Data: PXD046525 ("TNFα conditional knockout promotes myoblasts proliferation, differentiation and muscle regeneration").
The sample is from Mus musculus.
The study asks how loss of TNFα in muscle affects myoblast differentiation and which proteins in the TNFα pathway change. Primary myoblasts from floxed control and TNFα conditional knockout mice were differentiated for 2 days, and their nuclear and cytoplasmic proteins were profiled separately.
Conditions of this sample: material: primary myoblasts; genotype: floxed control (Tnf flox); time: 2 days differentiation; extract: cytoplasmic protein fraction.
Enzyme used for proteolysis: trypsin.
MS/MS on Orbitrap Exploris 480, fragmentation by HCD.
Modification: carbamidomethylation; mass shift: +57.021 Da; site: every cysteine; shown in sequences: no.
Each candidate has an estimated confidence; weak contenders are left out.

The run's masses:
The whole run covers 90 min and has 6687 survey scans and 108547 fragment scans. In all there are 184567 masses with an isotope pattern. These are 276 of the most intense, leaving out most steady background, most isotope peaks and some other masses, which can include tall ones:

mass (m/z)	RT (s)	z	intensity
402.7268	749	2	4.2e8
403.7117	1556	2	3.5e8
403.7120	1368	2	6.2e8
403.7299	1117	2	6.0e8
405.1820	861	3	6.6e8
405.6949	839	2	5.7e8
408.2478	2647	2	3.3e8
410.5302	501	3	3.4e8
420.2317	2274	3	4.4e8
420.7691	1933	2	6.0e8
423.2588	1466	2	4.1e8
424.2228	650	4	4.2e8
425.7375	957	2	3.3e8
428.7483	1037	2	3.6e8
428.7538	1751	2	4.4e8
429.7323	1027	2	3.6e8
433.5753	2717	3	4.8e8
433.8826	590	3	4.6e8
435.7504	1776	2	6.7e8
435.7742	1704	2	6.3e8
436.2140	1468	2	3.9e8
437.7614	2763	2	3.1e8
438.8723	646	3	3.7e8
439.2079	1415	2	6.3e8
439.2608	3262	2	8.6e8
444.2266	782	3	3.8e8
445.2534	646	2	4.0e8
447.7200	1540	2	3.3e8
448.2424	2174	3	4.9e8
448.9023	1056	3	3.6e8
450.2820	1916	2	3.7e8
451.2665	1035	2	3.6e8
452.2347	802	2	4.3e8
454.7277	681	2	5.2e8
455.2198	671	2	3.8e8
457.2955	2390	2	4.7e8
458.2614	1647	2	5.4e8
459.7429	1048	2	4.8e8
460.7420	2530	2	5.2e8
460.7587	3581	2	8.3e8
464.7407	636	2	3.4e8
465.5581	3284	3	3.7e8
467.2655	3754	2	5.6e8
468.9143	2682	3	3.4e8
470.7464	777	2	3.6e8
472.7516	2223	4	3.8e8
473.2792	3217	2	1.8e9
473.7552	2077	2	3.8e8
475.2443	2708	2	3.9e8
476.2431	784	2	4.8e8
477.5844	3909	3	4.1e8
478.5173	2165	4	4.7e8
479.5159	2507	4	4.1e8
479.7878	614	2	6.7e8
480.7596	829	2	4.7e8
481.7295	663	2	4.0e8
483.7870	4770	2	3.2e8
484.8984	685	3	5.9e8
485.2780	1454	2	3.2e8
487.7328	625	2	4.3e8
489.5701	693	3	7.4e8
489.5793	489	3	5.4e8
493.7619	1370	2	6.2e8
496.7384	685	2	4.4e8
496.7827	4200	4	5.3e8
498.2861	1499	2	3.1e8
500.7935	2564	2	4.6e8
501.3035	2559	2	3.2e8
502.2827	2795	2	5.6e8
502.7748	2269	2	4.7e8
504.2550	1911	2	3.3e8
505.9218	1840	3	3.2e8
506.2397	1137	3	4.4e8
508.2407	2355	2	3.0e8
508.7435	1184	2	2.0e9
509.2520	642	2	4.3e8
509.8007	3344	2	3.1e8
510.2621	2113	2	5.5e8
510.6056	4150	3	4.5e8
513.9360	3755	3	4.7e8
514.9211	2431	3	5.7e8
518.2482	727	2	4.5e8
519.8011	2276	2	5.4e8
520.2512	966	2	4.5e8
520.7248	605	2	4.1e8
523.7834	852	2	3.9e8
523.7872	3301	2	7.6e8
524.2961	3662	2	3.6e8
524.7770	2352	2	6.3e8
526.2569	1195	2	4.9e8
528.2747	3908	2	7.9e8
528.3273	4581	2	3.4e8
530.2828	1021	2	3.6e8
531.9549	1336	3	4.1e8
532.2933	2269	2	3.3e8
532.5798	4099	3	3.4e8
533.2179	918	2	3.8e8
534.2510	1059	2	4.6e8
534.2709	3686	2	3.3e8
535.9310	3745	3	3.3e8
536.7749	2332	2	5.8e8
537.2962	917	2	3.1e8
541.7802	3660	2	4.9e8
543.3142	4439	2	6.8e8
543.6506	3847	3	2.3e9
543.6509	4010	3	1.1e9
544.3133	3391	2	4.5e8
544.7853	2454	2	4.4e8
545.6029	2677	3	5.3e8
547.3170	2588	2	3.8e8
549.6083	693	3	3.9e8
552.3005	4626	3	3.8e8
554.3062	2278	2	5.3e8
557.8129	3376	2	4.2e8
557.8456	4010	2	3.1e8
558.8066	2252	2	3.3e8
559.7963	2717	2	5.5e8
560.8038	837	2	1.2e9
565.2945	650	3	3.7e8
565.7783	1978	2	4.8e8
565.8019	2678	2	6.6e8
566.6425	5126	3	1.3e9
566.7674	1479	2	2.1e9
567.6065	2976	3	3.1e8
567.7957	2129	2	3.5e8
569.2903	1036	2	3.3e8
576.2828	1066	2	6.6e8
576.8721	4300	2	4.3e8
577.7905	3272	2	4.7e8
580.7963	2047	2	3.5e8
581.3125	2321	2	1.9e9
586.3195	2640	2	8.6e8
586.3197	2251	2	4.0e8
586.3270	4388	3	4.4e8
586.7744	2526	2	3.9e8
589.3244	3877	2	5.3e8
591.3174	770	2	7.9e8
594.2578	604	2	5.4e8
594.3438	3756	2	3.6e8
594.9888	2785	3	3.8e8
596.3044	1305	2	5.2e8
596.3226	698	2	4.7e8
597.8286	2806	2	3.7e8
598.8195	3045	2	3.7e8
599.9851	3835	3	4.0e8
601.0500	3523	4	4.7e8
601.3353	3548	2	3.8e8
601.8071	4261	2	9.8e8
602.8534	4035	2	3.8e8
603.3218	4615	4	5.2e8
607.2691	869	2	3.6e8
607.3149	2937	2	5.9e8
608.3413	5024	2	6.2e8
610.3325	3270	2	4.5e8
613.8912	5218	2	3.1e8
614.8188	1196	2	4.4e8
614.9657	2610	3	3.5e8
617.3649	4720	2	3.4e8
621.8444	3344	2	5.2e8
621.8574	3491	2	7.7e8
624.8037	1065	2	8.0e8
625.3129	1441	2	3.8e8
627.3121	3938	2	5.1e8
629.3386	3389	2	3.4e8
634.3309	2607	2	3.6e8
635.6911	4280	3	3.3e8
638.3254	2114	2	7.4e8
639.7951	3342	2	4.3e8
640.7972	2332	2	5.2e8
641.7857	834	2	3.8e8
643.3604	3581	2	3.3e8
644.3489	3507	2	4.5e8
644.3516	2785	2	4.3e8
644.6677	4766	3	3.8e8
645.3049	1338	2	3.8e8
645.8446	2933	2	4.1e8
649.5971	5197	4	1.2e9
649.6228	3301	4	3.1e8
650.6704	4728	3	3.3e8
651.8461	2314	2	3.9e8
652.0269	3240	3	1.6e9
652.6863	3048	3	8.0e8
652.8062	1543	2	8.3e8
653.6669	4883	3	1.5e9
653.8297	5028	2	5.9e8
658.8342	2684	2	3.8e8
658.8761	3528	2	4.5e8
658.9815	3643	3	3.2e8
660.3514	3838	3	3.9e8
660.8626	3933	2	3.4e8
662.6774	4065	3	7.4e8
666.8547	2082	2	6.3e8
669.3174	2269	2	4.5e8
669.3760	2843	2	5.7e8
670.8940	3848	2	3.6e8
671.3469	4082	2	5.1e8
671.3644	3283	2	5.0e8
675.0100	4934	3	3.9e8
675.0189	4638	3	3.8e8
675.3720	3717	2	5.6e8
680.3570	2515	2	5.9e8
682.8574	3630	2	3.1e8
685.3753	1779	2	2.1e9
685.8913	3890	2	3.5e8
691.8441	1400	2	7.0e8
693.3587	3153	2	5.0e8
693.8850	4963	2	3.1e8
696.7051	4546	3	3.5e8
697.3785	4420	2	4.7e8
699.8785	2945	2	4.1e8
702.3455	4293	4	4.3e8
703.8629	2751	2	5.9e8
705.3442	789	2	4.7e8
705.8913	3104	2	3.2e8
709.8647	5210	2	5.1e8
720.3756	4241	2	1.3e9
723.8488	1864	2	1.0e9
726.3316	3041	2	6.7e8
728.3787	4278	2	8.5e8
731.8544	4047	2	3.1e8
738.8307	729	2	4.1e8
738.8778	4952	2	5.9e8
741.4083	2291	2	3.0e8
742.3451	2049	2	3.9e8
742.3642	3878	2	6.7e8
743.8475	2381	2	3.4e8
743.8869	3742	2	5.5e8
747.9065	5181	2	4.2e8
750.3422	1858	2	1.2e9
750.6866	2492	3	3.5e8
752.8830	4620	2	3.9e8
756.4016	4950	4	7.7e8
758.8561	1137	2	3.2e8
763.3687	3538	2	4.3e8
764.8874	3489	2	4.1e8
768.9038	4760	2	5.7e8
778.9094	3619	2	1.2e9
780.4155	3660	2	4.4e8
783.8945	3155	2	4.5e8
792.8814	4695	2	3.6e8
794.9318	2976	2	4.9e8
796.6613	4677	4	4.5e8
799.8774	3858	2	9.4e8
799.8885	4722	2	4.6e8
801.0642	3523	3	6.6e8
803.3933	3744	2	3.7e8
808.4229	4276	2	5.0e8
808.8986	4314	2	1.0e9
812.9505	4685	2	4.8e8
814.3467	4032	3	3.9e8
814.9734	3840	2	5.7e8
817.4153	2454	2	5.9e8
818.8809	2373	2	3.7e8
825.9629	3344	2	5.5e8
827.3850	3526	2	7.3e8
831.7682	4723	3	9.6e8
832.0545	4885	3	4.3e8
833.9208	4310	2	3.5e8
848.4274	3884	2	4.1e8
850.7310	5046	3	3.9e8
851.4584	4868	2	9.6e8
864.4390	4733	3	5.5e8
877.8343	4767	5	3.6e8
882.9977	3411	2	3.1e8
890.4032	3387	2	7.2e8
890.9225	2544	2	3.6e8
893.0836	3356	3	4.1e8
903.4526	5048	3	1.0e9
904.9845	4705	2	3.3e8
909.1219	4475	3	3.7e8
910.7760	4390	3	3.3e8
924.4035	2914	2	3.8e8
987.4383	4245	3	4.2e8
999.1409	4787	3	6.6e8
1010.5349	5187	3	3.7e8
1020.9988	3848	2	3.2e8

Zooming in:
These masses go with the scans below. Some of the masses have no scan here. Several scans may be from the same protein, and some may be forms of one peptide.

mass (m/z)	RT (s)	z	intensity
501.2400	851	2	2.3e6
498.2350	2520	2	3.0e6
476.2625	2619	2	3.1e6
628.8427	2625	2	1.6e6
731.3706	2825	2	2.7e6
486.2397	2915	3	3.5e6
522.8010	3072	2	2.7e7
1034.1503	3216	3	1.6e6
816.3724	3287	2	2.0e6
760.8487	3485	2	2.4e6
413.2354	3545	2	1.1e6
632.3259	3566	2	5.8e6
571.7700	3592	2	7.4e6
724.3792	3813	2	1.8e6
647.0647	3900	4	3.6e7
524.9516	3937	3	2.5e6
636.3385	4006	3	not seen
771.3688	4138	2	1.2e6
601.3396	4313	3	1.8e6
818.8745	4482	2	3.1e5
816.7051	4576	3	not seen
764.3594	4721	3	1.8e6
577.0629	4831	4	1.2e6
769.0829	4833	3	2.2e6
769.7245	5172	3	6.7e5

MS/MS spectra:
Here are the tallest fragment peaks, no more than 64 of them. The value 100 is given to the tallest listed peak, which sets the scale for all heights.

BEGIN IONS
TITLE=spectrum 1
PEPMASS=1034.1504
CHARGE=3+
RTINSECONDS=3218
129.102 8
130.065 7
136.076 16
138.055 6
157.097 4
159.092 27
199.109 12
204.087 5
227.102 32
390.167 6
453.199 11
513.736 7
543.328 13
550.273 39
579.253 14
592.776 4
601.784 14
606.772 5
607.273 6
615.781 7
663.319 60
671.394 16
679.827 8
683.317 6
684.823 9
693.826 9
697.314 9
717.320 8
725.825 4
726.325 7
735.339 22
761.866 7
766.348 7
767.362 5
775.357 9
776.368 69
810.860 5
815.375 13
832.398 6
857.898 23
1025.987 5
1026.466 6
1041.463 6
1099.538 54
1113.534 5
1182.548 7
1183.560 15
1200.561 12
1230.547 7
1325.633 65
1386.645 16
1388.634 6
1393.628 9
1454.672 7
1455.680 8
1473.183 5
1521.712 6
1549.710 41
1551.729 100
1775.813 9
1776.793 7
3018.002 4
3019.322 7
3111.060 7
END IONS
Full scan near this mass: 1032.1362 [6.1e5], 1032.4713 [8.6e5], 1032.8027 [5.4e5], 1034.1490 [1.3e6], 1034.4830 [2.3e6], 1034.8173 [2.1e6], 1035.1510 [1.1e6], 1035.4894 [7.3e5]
What each peak is: 543.328 = y5; 1099.538 = y10; 550.273 = y10(2+); 1325.633 = y12; 663.319 = y12(2+); 1454.672 = y13; 1551.729 = y14; 776.368 = y14(2+); 857.898 = y15(2+); 1183.560 = y21(2+); 157.097 = b2; 735.339 = b8; 832.398 = b9; 1113.534 = b12; 1200.561 = b13; 1386.645 = b14; 693.826 = b14(2+); 1549.710 = b15; 775.357 = b15(2+); 1775.813 = b17; 767.362 = y14-H2O(2+); 1182.548 = b13-H2O; 684.823 = b14-H2O(2+); 766.348 = b15-H2O(2+); 129.102 = a2; 1521.712 = a15; 199.109 = int PE-CO; 227.102 = int PE; 390.167 = int YPE; 453.199 = int PEPE; 579.253 = int PGSEHA; 136.076 = Y immonium; 159.092 = W immonium; 1455.680 = y13 isotope
Potential peptides:
1) GVPGSEHAPPPSSWYPEPEPSEDQPSALR | 0.90

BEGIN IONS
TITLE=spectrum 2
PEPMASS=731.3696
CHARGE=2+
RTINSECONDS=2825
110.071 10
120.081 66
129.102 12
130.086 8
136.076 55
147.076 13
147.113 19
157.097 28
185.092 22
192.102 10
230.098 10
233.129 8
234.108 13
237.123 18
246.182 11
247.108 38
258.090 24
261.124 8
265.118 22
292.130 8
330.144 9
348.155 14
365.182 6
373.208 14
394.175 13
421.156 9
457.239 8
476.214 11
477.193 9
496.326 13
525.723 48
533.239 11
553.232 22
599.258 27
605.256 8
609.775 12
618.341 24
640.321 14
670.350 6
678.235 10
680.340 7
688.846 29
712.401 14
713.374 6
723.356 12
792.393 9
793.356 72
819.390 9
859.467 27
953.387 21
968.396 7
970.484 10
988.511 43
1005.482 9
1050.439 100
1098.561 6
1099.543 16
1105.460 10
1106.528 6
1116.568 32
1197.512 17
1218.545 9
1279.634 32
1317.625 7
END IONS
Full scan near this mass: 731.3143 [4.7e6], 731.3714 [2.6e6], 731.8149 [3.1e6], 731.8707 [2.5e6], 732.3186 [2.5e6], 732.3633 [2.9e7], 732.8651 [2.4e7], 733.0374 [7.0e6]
What each peak is: 147.076 = y1; 234.108 = y2; 348.155 = y3; 792.393 = y7; 457.239 = b4; 670.350 = b6; 330.144 = y3-H2O; 120.081 = F immonium
Potential peptides:
1) VTQQVNPIFSNSQ | 0.90
Probably mixed in: SPYQEFTDHLVK, 2+, precursor 732.36. Ions: 147.113 = y1; 185.092 = b2; 246.182 = y2; 476.214 = b4; 496.326 = y4; 605.256 = b5; 712.401 = y6; 859.467 = y7; 968.396 = b8; 988.511 = y8; 1105.460 = b9; 1116.568 = y9; 1218.545 = b10; 1279.634 = y10

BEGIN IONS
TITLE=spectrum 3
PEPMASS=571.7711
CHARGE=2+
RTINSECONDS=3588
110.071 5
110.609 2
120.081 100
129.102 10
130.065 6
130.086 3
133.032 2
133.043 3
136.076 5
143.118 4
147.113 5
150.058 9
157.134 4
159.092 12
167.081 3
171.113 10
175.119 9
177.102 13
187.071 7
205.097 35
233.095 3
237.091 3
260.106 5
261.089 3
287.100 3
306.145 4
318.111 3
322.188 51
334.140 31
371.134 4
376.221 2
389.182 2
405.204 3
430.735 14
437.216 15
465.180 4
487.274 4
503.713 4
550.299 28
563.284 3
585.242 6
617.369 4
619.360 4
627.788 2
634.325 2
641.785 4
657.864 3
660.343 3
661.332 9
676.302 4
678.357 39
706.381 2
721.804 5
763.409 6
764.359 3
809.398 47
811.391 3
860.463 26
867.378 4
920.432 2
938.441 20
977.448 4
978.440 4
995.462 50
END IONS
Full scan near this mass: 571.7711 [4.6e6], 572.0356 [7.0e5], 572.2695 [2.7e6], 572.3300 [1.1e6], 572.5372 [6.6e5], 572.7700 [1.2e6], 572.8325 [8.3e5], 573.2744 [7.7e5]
What each peak is: 175.119 = y1; 322.188 = y2; 437.216 = y3; 550.299 = y4; 678.357 = y5; 809.398 = y6; 405.204 = y6(2+); 938.441 = y7; 995.462 = y8; 205.097 = b2; 334.140 = b3; 465.180 = b4; 660.343 = y5-H2O; 661.332 = y5-NH3; 920.432 = y7-H2O; 977.448 = y8-H2O; 978.440 = y8-NH3; 177.102 = a2; 306.145 = a3; 187.071 = int GE; 233.095 = int EM-CO; 260.106 = int MQ; 261.089 = int EM; 318.111 = int GEM; 120.081 = F immonium
Potential peptides:
1) FGEMQLDFR | 0.99

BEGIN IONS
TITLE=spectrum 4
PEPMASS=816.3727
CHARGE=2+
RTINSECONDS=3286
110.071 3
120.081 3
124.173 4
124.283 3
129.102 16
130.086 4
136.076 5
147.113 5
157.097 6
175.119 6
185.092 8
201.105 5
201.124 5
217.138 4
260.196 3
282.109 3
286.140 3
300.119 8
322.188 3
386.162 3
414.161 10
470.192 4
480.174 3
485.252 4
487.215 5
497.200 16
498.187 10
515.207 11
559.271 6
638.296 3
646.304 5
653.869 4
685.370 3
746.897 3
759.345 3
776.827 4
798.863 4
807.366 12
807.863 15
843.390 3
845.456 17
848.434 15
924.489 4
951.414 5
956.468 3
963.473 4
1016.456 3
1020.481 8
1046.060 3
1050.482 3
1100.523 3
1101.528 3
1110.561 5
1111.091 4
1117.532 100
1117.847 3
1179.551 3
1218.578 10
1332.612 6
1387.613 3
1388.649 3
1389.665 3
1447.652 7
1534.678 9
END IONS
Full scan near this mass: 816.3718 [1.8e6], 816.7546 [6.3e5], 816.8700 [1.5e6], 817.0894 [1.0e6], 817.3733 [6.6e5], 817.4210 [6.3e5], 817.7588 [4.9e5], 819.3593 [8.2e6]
What each peak is: 175.119 = y1; 322.188 = y2; 485.252 = y3; 685.370 = y5; 848.434 = y6; 1020.481 = y8; 1117.532 = y9; 559.271 = y9(2+); 1218.578 = y10; 1332.612 = y11; 1447.652 = y12; 1534.678 = y13; 185.092 = b2; 300.119 = b3; 414.161 = b4; 515.207 = b5; 282.109 = b3-H2O; 497.200 = b5-H2O; 498.187 = b5-NH3; 157.097 = a2; 487.215 = a5; 807.366 = prec-H2O(2+); 807.863 = prec-NH3(2+); 201.124 = int SL; 120.081 = F immonium; 136.076 = Y immonium
Potential peptides:
1) PSDNTPGDYSLYFR | 0.99

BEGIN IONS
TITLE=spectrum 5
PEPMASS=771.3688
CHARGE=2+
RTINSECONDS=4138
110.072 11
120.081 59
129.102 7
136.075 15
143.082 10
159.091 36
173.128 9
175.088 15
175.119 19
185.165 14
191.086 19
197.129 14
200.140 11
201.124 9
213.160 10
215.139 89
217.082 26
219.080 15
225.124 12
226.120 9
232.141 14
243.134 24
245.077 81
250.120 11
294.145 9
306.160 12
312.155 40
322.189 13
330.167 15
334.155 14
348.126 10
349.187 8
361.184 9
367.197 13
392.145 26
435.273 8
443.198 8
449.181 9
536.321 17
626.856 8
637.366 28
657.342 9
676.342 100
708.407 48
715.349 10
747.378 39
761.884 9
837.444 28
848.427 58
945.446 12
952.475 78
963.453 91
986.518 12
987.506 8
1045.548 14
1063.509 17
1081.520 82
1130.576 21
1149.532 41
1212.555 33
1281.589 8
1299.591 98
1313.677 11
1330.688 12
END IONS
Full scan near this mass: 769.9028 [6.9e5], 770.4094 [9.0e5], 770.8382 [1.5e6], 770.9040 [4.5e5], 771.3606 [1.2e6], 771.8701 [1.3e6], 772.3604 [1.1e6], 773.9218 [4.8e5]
What each peak is: 175.119 = y1; 322.189 = y2; 435.273 = y3; 536.321 = y4; 637.366 = y5; 708.407 = y6; 837.444 = y7; 952.475 = y8; 1081.520 = y9; 1212.555 = y10; 1299.591 = y11; 243.134 = b2; 330.167 = b3; 1063.509 = y9-H2O; 1281.589 = y11-H2O; 225.124 = b2-H2O; 312.155 = b3-H2O; 443.198 = b4-H2O; 215.139 = a2; 173.128 = int IS-CO; 191.086 = int SM-CO; 201.124 = int IS; 217.082 = int ED-CO; 219.080 = int SM; 245.077 = int ED; 348.126 = int SME; 120.081 = F immonium
Potential peptides:
1) EISMEDEATTLFR | 0.90

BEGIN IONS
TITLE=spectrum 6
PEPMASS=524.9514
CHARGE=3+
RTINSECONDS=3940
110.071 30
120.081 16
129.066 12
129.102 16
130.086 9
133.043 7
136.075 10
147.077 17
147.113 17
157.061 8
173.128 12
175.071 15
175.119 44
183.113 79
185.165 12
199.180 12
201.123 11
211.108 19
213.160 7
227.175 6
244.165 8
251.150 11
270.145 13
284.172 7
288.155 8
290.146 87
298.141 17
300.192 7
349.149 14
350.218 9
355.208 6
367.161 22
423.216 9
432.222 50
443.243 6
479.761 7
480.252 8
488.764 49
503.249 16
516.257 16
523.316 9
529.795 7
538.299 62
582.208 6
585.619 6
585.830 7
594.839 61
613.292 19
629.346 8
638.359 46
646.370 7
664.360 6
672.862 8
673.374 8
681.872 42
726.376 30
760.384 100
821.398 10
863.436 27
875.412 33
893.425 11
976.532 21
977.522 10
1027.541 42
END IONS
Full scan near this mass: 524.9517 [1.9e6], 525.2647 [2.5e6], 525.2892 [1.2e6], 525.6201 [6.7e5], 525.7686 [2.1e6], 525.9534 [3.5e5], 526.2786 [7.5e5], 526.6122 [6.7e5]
What each peak is: 147.113 = y1; 284.172 = y2; 355.208 = y3; 613.292 = y5; 726.376 = y6; 863.436 = y7; 432.222 = y7(2+); 488.764 = y8(2+); 538.299 = y9(2+); 594.839 = y10(2+); 638.359 = y11(2+); 681.872 = y12(2+); 211.108 = b2; 298.141 = b3; 129.102 = y1-H2O; 130.086 = y1-NH3; 423.216 = y7-H2O(2+); 479.761 = y8-H2O(2+); 585.830 = y10-H2O(2+); 629.346 = y11-H2O(2+); 672.862 = y12-H2O(2+); 367.161 = b4-H2O; 183.113 = a2; 270.145 = a3; 147.077 = int SS-CO; 157.061 = int SS-H2O; 173.128 = int SL-CO; 175.071 = int SS; 185.165 = int LV-CO; 201.123 = int SL; 213.160 = int LV; 251.150 = int LH; 288.155 = int SSL; 300.192 = int SLV; 350.218 = int VLH; 110.071 = H immonium
Potential peptides:
1) [Gln->pyro-Glu]-QVSSLVLHIEEAHK | 0.99

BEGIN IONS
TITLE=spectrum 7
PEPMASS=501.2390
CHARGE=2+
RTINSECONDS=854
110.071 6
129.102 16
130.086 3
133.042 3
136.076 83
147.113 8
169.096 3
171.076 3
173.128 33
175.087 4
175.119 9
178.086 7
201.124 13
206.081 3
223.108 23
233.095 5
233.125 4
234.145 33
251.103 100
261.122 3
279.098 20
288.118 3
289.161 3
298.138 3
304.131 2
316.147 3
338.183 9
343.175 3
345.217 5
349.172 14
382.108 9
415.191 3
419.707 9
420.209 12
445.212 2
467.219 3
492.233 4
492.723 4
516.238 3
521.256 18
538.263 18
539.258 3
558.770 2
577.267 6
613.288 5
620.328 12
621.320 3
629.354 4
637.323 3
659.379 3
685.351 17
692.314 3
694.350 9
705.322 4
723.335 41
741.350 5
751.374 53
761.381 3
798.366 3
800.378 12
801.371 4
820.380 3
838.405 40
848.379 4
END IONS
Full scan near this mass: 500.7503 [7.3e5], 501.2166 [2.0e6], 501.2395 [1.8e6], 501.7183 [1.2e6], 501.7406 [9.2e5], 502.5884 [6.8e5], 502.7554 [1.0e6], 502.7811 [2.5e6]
What each peak is: 175.119 = y1; 338.183 = y2; 538.263 = y4; 694.350 = y6; 751.374 = y7; 838.405 = y8; 419.707 = y8(2+); 251.103 = b2; 261.122 = y4-NH3(2+); 233.095 = b2-H2O; 223.108 = a2; 492.233 = prec-H2O(2+); 492.723 = prec-NH3(2+); 136.076 = Y immonium
Potential peptides:
1) YSGGVAEYR | 0.99

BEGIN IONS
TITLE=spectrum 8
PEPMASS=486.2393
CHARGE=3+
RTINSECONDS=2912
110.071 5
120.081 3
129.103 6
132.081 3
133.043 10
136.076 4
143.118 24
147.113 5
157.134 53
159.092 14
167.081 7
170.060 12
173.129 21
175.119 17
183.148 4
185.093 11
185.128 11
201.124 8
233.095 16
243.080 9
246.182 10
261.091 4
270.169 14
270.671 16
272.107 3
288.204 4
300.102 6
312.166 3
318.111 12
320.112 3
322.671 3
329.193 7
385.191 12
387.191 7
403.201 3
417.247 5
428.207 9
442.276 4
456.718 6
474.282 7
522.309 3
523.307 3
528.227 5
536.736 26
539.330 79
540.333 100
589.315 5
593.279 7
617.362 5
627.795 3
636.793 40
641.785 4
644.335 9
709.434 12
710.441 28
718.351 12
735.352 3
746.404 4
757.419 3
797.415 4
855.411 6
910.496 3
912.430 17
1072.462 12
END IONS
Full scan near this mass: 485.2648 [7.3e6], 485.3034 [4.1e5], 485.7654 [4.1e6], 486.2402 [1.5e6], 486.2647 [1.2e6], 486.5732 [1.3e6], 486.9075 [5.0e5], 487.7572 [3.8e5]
What each peak is: 175.119 = y1; 288.204 = y2; 474.282 = y3; 589.315 = y4; 718.351 = y5; 855.411 = y6; 428.207 = y6(2+); 912.430 = y7; 456.718 = y7(2+); 1072.462 = y8; 536.736 = y8(2+); 593.279 = y9(2+); 636.793 = y10(2+); 185.128 = b2; 528.227 = y8-NH3(2+); 157.134 = a2; 110.071 = H immonium; 133.043 = C(cam) immonium; 159.092 = W immonium
Potential peptides:
1) ALSLCGHEDWIR | 0.99

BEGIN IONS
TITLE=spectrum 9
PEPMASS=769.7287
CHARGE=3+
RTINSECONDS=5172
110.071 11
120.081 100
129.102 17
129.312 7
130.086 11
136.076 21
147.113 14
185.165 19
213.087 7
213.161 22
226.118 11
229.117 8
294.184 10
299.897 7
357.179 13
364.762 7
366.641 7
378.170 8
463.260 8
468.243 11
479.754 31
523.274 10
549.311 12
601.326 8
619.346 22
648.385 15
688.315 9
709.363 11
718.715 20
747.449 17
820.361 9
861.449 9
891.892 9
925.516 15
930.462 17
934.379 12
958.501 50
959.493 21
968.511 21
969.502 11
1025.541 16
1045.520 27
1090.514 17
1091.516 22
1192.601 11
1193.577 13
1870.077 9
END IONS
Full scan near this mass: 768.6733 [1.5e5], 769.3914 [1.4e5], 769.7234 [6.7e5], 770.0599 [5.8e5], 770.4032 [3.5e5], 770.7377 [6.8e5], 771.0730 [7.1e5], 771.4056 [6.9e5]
What each peak is: 147.113 = y1; 294.184 = y2; 619.346 = y5; 861.449 = y7; 958.501 = y8; 479.754 = y8(2+); 523.274 = y9(2+); 1192.601 = y10; 213.161 = b2; 968.511 = b9; 129.102 = y1-H2O; 130.086 = y1-NH3; 185.165 = a2; 213.087 = int PD; 226.118 = int QP; 229.117 = int ID; 357.179 = int IDQ; 120.081 = F immonium
Potential peptides:
1) LVIDQIDNGFFSPNQPDLFK | 0.90

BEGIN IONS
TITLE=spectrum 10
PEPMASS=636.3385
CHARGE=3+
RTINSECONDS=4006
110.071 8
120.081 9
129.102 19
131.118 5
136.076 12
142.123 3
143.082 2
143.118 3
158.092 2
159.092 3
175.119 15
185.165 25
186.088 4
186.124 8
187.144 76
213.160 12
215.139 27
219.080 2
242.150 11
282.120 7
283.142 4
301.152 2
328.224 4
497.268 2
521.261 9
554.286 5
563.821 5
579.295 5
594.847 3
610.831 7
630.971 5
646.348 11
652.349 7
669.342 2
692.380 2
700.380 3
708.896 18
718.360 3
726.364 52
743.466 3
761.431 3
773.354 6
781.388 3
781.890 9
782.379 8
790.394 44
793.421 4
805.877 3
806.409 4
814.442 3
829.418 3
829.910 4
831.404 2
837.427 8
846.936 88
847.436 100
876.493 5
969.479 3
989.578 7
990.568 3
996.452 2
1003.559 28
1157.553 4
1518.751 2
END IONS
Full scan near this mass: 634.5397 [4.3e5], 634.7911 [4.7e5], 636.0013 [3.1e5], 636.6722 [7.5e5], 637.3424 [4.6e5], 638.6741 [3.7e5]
What each peak is: 175.119 = y1; 669.342 = y5; 837.427 = y7; 497.268 = y8(2+); 554.286 = y9(2+); 610.831 = y10(2+); 646.348 = y11(2+); 726.364 = y12(2+); 790.394 = y13(2+); 846.936 = y14(2+); 215.139 = b2; 328.224 = b3; 158.092 = y1-NH3; 781.388 = y13-H2O(2+); 793.421 = b14-H2O(2+); 187.144 = a2; 242.150 = int LQ; 120.081 = F immonium; 847.436 = y14(2+) isotope
Potential peptides:
1) TILQCALNRPAFFAER | 0.99

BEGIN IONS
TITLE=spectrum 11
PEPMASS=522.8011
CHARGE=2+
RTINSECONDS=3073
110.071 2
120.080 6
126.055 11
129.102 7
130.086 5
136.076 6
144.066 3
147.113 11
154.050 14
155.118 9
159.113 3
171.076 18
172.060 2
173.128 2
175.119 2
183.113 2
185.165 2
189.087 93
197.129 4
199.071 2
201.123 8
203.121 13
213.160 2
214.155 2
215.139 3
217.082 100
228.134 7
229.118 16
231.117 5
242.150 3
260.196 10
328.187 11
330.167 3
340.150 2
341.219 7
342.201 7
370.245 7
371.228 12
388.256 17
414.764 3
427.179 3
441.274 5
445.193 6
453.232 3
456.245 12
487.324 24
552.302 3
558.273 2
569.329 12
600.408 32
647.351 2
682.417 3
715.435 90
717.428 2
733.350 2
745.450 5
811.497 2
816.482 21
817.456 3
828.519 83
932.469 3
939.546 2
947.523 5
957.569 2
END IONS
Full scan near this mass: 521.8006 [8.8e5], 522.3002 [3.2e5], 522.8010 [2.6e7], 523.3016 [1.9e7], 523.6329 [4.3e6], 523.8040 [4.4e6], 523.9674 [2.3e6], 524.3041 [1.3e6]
What each peak is: 147.113 = y1; 260.196 = y2; 388.256 = y3; 487.324 = y4; 600.408 = y5; 715.435 = y6; 828.519 = y7; 414.764 = y7(2+); 957.569 = y8; 217.082 = b2; 330.167 = b3; 445.193 = b4; 558.273 = b5; 129.102 = y1-H2O; 130.086 = y1-NH3; 370.245 = y3-H2O; 371.228 = y3-NH3; 811.497 = y7-NH3; 939.546 = y8-H2O; 199.071 = b2-H2O; 427.179 = b4-H2O; 189.087 = a2; 185.165 = int LV-CO; 201.123 = int ID-CO; 213.160 = int LV; 214.155 = int QI-CO; 228.134 = int VQ; 229.118 = int ID; 242.150 = int QI; 328.187 = int DLV; 341.219 = int LVQ; 342.201 = int IDL; 441.274 = int IDLV; 456.245 = int DLVQ
Potential peptides:
1) SEIDLVQIK | 0.99

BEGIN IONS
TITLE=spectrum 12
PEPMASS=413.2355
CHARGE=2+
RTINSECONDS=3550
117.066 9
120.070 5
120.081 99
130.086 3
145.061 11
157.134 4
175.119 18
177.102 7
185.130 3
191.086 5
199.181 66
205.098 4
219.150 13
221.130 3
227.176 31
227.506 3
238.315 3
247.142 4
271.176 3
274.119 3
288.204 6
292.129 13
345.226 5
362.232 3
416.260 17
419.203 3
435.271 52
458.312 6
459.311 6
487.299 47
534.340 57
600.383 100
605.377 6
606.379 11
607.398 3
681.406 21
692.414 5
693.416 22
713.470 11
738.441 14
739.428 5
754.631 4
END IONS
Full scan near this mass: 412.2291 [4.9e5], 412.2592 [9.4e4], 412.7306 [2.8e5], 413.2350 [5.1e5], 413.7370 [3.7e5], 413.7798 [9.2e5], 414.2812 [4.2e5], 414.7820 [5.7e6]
What each peak is: 175.119 = y1; 288.204 = y2; 435.271 = y3; 534.340 = y4; 681.406 = y5; 145.061 = b2; 292.129 = b3; 271.176 = y2-NH3; 274.119 = b3-H2O; 117.066 = a2; 177.102 = int GF-CO; 205.098 = int GF; 219.150 = int FV-CO; 247.142 = int FV; 120.081 = F immonium
Potential peptides:
1) SGFVFLR | 0.99

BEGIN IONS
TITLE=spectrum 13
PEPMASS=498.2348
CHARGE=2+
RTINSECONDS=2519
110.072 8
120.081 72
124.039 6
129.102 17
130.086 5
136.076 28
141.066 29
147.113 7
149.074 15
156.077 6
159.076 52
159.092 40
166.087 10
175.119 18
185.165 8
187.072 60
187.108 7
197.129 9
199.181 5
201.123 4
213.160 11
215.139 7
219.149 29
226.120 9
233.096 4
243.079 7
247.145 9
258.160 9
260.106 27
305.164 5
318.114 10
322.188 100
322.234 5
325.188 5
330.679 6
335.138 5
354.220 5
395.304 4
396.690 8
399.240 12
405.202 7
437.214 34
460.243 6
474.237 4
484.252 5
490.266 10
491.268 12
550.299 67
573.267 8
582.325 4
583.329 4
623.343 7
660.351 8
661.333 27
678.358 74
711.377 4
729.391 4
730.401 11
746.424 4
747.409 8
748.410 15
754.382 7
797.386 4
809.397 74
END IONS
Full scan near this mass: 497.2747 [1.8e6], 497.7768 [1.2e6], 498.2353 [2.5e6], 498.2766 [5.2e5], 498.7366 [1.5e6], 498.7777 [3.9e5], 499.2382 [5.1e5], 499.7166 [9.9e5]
Relative to scan 3, the neutral mass is about 147.07 Da lighter. Recurring here: scan 3's y1, y2, y3, y4, y5, y6 and y6(2+). Moved by the same mass: that scan's b3 to 187.072 (b2 here), b4 to 318.114 (b3 here).
What each peak is: 175.119 = y1; 322.188 = y2; 437.214 = y3; 550.299 = y4; 678.358 = y5; 809.397 = y6; 405.202 = y6(2+); 187.072 = b2; 318.114 = b3; 305.164 = y2-NH3; 660.351 = y5-H2O; 661.333 = y5-NH3; 330.679 = y5-H2O(2+); 396.690 = y6-NH3(2+); 159.076 = a2; 260.106 = int MQ; 120.081 = F immonium
Potential peptides:
1) GEMQLDFR | 0.99

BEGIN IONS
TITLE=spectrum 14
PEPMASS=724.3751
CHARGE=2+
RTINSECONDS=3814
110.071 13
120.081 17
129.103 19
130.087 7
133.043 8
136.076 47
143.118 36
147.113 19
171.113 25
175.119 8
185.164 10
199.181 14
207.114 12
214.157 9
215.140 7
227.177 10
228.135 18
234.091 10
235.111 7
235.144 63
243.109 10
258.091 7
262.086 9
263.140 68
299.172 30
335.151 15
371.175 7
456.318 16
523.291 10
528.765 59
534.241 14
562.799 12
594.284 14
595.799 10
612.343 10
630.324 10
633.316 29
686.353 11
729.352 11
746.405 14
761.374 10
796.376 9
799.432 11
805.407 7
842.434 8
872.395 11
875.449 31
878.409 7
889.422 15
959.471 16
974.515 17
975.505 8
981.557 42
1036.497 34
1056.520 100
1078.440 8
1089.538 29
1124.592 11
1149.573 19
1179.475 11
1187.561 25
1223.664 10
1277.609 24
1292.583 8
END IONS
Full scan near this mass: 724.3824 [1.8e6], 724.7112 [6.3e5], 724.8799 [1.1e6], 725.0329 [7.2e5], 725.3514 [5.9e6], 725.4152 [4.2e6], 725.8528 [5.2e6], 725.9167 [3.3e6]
What each peak is: 147.113 = y1; 534.241 = y4; 761.374 = y6; 889.422 = y7; 1036.497 = y8; 1149.573 = y9; 171.113 = b2; 299.172 = b3; 129.103 = y1-H2O; 130.087 = y1-NH3; 872.395 = y7-NH3; 630.324 = y10-H2O(2+); 143.118 = a2; 120.081 = F immonium
Potential peptides:
1) GIQIFQNLEEEK | 0.99
Probably mixed in: VYMPCLYVYNK, 2+, precursor 725.35. Ions: 263.140 = b2; 523.291 = y4; 686.353 = y5; 799.432 = y6; 959.471 = y7; 1056.520 = y8; 1187.561 = y9

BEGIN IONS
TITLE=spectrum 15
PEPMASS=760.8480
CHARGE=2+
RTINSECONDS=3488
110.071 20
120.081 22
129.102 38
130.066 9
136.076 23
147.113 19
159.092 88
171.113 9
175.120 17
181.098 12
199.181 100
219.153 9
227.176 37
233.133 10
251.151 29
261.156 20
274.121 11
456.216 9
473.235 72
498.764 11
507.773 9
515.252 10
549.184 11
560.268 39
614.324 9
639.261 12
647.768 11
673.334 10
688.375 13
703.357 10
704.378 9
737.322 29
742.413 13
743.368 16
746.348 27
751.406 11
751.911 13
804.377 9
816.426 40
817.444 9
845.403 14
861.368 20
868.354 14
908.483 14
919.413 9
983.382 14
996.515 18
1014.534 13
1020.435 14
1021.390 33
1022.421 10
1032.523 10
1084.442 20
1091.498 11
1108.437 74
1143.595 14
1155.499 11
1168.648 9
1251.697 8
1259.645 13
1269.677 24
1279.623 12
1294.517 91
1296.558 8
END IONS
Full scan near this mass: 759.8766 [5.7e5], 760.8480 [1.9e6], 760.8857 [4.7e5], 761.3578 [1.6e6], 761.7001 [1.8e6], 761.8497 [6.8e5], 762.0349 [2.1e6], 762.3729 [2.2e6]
What each peak is: 147.113 = y1; 261.156 = y2; 473.235 = y4; 560.268 = y5; 746.348 = y6; 861.368 = y7; 1108.437 = y9; 1294.517 = y10; 647.768 = y10(2+); 227.176 = b2; 129.102 = y1-H2O; 199.181 = a2; 274.121 = int WS; 159.092 = W immonium
Potential peptides:
1) IIWSCDWSPDNK | 0.99

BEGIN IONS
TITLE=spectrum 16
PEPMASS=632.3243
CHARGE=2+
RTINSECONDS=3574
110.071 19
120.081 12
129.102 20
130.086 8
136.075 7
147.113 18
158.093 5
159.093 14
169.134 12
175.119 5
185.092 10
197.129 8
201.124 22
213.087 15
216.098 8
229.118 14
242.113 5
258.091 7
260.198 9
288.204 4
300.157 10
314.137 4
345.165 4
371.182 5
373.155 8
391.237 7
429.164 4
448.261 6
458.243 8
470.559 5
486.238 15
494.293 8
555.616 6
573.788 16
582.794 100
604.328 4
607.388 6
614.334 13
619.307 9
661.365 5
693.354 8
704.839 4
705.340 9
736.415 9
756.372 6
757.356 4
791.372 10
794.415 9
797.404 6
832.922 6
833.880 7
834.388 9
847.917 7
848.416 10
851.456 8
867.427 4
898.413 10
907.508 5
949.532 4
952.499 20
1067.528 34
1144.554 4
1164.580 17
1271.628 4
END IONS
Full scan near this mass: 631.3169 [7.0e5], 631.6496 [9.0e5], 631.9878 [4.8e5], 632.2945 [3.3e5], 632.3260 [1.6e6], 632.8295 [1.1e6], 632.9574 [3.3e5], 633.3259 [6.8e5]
What each peak is: 147.113 = y1; 260.198 = y2; 494.293 = y4; 607.388 = y5; 851.456 = y7; 952.499 = y8; 1067.528 = y9; 1164.580 = y10; 582.794 = y10(2+); 197.129 = b2; 129.102 = y1-H2O; 130.086 = y1-NH3; 573.788 = y10-H2O(2+); 169.134 = a2; 185.092 = int PD-CO; 201.124 = int IS; 213.087 = int PD; 314.137 = int PDT; 429.164 = int PDTD; 120.081 = F immonium
Potential peptides:
1) VPDTDEISFLK | 0.90

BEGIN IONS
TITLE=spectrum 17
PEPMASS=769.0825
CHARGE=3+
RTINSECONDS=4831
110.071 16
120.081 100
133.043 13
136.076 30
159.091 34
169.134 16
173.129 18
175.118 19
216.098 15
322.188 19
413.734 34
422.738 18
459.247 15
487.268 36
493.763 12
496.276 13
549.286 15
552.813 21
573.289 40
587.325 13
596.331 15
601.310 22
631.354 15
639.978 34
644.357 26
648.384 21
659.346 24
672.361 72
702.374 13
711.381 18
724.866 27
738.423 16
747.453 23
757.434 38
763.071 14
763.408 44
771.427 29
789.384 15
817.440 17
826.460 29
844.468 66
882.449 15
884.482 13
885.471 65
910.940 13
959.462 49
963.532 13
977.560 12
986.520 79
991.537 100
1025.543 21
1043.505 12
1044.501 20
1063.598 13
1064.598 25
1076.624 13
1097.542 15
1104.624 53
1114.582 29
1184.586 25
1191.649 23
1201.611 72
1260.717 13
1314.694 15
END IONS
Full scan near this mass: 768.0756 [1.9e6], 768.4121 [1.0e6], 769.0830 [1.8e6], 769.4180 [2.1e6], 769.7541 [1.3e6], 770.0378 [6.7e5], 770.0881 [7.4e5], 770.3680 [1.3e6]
What each peak is: 175.118 = y1; 322.188 = y2; 459.247 = y3; 573.289 = y4; 672.361 = y5; 771.427 = y6; 885.471 = y7; 986.520 = y8; 493.763 = y8(2+); 1114.582 = y9; 1201.611 = y10; 601.310 = y10(2+); 1314.694 = y11; 644.357 = b6; 757.434 = b7; 844.468 = b8; 422.738 = b8(2+); 991.537 = b9; 496.276 = b9(2+); 1104.624 = b10; 552.813 = b10(2+); 1191.649 = b11; 596.331 = b11(2+); 817.440 = b15(2+); 1097.542 = y9-NH3; 1184.586 = y10-NH3; 826.460 = b8-H2O; 413.734 = b8-H2O(2+); 487.268 = b9-H2O(2+); 587.325 = b11-H2O(2+); 702.374 = b13-NH3(2+); 1076.624 = a10; 763.071 = prec-H2O(3+); 763.408 = prec-NH3(3+); 216.098 = int SQ; 110.071 = H immonium; 120.081 = F immonium
Potential peptides:
1) RPGSFVLSFLSQTNVVNHFR | 0.99

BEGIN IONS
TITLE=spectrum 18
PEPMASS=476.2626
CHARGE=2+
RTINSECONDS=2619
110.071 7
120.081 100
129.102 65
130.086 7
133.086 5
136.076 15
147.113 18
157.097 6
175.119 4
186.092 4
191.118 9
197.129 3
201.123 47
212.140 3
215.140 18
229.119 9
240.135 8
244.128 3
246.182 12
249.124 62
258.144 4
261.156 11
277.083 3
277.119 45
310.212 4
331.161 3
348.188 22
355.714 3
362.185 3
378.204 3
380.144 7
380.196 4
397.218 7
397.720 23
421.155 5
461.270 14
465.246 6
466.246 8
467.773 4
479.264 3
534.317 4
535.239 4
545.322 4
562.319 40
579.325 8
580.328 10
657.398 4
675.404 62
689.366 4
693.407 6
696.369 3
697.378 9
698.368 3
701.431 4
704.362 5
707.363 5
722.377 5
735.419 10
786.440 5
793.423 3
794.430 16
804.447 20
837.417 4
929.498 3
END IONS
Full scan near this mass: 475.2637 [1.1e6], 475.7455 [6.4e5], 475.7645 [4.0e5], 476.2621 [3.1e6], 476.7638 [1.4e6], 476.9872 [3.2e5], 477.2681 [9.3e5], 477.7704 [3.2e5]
What each peak is: 147.113 = y1; 261.156 = y2; 348.188 = y3; 461.270 = y4; 562.319 = y5; 675.404 = y6; 804.447 = y7; 277.119 = b2; 129.102 = y1-H2O; 130.086 = y1-NH3; 244.128 = y2-NH3; 331.161 = y3-NH3; 657.398 = y6-H2O; 786.440 = y7-H2O; 249.124 = a2; 197.129 = int IT-H2O; 201.123 = int LS; 215.140 = int IT; 120.081 = F immonium
Potential peptides:
1) FEITLSNK | 0.99

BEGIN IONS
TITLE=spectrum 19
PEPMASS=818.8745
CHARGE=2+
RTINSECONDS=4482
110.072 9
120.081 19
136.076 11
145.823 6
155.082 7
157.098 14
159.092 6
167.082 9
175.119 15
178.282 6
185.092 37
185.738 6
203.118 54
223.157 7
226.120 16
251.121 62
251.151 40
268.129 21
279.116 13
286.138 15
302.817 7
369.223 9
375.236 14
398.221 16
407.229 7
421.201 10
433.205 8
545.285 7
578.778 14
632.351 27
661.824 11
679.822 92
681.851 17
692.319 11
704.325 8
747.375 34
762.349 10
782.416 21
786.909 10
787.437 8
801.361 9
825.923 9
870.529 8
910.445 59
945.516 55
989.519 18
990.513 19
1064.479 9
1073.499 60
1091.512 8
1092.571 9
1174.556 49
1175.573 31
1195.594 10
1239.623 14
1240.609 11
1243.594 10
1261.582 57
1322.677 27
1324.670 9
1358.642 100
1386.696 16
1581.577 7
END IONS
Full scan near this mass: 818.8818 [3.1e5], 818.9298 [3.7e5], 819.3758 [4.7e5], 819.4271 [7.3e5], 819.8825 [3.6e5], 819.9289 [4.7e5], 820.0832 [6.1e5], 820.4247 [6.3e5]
What each peak is: 175.119 = y1; 375.236 = y3; 632.351 = y5; 747.375 = y6; 910.445 = y7; 1073.499 = y8; 1174.556 = y9; 1261.582 = y10; 1358.642 = y11; 679.822 = y11(2+); 279.116 = b2; 578.778 = y9-H2O(2+); 1243.594 = y10-H2O; 251.121 = a2; 157.098 = int PS-CO; 167.082 = int PS-H2O; 185.092 = int PS; 268.129 = int PST-H2O; 286.138 = int PST; 120.081 = F immonium; 136.076 = Y immonium; 159.092 = W immonium
Potential peptides:
1) FMPSTYYDAWSLR | 0.99

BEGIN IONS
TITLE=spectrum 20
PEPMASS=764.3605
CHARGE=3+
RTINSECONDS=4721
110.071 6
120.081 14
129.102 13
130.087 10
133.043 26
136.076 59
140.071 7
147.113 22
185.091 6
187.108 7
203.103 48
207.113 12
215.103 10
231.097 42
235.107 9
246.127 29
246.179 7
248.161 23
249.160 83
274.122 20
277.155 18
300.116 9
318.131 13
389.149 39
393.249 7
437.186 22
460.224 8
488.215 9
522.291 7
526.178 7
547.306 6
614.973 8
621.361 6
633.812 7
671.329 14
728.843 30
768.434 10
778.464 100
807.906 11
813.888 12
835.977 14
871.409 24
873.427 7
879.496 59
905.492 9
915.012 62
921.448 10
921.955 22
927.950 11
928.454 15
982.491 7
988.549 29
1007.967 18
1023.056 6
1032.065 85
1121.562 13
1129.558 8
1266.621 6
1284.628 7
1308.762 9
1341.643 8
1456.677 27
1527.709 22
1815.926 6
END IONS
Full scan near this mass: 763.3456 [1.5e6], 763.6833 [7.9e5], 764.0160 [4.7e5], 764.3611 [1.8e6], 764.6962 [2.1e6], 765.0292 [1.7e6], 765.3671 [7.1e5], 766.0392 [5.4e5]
What each peak is: 147.113 = y1; 246.179 = y2; 393.249 = y3; 522.291 = y4; 621.361 = y5; 768.434 = y6; 905.492 = y7; 1121.562 = y9; 1284.628 = y10; 1341.643 = y11; 671.329 = y11(2+); 1456.677 = y12; 728.843 = y12(2+); 1527.709 = y13; 813.888 = y14(2+); 871.409 = y15(2+); 927.950 = y16(2+); 1007.967 = y17(2+); 277.155 = b2; 437.186 = b3; 129.102 = y1-H2O; 130.087 = y1-NH3; 1266.621 = y10-H2O; 633.812 = y10-H2O(2+); 249.160 = a2; 389.149 = int CLD; 488.215 = int CLDV; 110.071 = H immonium; 120.081 = F immonium; 133.043 = C(cam) immonium; 136.076 = Y immonium; 928.454 = y16(2+) isotope
Potential peptides:
1) YICLDVAN[Deamidated]GYSEHFVEFVK | 0.99

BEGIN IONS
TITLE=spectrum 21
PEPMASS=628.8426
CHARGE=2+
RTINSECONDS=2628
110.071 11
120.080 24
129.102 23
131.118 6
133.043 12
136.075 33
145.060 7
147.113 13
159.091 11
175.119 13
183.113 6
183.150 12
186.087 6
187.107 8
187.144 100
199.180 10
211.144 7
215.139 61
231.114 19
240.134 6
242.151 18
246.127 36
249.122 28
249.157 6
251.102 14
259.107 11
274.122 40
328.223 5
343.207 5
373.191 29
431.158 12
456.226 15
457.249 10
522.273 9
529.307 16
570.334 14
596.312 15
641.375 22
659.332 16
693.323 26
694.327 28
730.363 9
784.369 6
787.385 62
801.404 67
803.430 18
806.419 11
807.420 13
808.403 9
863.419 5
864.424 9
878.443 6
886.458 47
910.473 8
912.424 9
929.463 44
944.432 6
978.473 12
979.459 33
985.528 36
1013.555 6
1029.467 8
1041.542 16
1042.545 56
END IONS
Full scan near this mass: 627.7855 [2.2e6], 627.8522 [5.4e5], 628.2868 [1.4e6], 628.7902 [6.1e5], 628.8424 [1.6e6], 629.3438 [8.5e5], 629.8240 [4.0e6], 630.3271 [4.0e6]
Relative to scan 10, the neutral mass is about 650.32 Da lighter. Shared peaks include that scan's b2 and b3. Shifted by that mass: scan 10's y7 to 187.107 (y2 here).
What each peak is: 187.107 = y2; 343.207 = y3; 457.249 = y4; 570.334 = y5; 641.375 = y6; 801.404 = y7; 929.463 = y8; 1042.545 = y9; 215.139 = b2; 328.223 = b3; 784.369 = y7-NH3; 912.424 = y8-NH3; 187.144 = a2; 133.043 = C(cam) immonium
Potential peptides:
1) TILQCALNRPA | 0.99

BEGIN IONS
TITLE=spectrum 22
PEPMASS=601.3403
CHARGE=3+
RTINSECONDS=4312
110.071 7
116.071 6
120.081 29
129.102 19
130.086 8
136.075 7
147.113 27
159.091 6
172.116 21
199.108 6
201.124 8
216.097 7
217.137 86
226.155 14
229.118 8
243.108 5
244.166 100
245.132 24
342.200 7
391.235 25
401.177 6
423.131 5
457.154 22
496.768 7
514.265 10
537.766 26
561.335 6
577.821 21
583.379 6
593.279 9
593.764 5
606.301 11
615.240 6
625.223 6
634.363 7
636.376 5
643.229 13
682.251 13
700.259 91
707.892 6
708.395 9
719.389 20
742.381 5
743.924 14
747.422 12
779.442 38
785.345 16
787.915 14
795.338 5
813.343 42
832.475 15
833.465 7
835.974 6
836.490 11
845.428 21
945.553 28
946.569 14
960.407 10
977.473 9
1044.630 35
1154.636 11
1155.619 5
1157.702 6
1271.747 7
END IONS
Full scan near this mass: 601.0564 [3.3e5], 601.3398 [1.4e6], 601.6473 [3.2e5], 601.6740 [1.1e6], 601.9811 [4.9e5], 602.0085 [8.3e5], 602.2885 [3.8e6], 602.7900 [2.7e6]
What each peak is: 147.113 = y1; 606.301 = y5; 719.389 = y6; 832.475 = y7; 945.553 = y8; 1044.630 = y9; 1157.702 = y10; 1271.747 = y11; 636.376 = y11(2+); 743.924 = y13(2+); 779.442 = y14(2+); 835.974 = y15(2+); 245.132 = b2; 129.102 = y1-H2O; 130.086 = y1-NH3; 217.137 = a2; 401.177 = int ASQN
Potential peptides:
1) MLASQNIVLILCGNKK | 0.99

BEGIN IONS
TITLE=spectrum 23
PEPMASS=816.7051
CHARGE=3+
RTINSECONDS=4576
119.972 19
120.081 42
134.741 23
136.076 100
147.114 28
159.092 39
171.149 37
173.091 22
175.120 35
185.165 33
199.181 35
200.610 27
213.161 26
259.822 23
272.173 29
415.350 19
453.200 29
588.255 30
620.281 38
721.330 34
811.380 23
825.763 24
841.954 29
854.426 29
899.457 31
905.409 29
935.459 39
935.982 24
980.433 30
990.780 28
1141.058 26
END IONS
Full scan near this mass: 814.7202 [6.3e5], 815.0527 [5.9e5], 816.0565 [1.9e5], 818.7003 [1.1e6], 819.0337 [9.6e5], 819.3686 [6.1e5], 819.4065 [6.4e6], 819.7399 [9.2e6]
What each peak is: nothing assigned
Potential peptides: not identified

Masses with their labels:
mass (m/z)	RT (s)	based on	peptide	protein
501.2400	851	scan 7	YSGGVAEYR	Gmpr2
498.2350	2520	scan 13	GEMQLDFR	Stt3b
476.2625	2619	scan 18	FEITLSNK	Rasa1
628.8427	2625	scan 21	TILQCALNRPA	Anxa7
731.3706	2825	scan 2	VTQQVNPIFSNSQ	Gmpr2
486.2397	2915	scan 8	ALSLCGHEDWIR	Elp2
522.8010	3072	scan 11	SEIDLVQIK	Anxa7
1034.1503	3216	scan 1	GVPGSEHAPPPSSWYPEPEPSEDQPSALR	Borcs6
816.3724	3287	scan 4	PSDNTPGDYSLYFR	Rasa1
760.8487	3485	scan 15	IIWSCDWSPDNK	Elp2
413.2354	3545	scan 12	SGFVFLR	Rasa1
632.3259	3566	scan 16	VPDTDEISFLK	Rasa1
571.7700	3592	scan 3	FGEMQLDFR	Stt3b
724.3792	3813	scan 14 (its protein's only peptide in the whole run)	GIQIFQNLEEEK	Frmd6 (rests on one peptide)
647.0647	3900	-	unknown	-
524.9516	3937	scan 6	[Gln->pyro-Glu]-QVSSLVLHIEEAHK	Rasa1
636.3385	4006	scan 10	TILQCALNRPAFFAER	Anxa7
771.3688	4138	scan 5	EISMEDEATTLFR	Rasa1
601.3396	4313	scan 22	MLASQNIVLILCGNKK	Rab4a
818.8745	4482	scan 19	FMPSTYYDAWSLR	Anxa7
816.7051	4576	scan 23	unknown	-
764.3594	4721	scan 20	YICLDVAN[Deamidated]GYSEHFVEFVK	Gmpr2
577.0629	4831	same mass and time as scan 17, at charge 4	RPGSFVLSFLSQTNVVNHFR	Rasa1
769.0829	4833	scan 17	RPGSFVLSFLSQTNVVNHFR	Rasa1
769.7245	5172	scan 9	LVIDQIDNGFFSPNQPDLFK	Pygl

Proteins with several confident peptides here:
- Scans 2, 7 and 20: 3 peptides of GMP reductase 2 (Gmpr2, Q99L27). These scans cover residues 125-143, 278-286 and 336-348 of its 348 residues.
- Scans 3 and 13: 2 peptides of Dolichyl-diphosphooligosaccharide--protein glycosyltransferase subunit STT3B (Stt3b, Q3TDQ1). These scans cover residues 722-730 of its 823 residues.
- Scans 4, 5, 6, 12, 16, 17 and 18: 7 peptides of Ras GTPase-activating protein 1 (Rasa1, E9PYG6). These scans cover residues 203-222, 284-294, 369-382, 583-596, 645-652, 768-780 and 888-894 of its 1038 residues.
- Scans 8 and 15: 2 peptides of Elongator complex protein 2 (Elp2, Q91WG4). These scans cover residues 200-211 and 671-682 of its 831 residues.
- Scans 10, 11, 19 and 21: 4 peptides of Annexin A7 (Anxa7, Q07076). These scans cover residues 230-242, 384-399 and 422-430 of its 463 residues.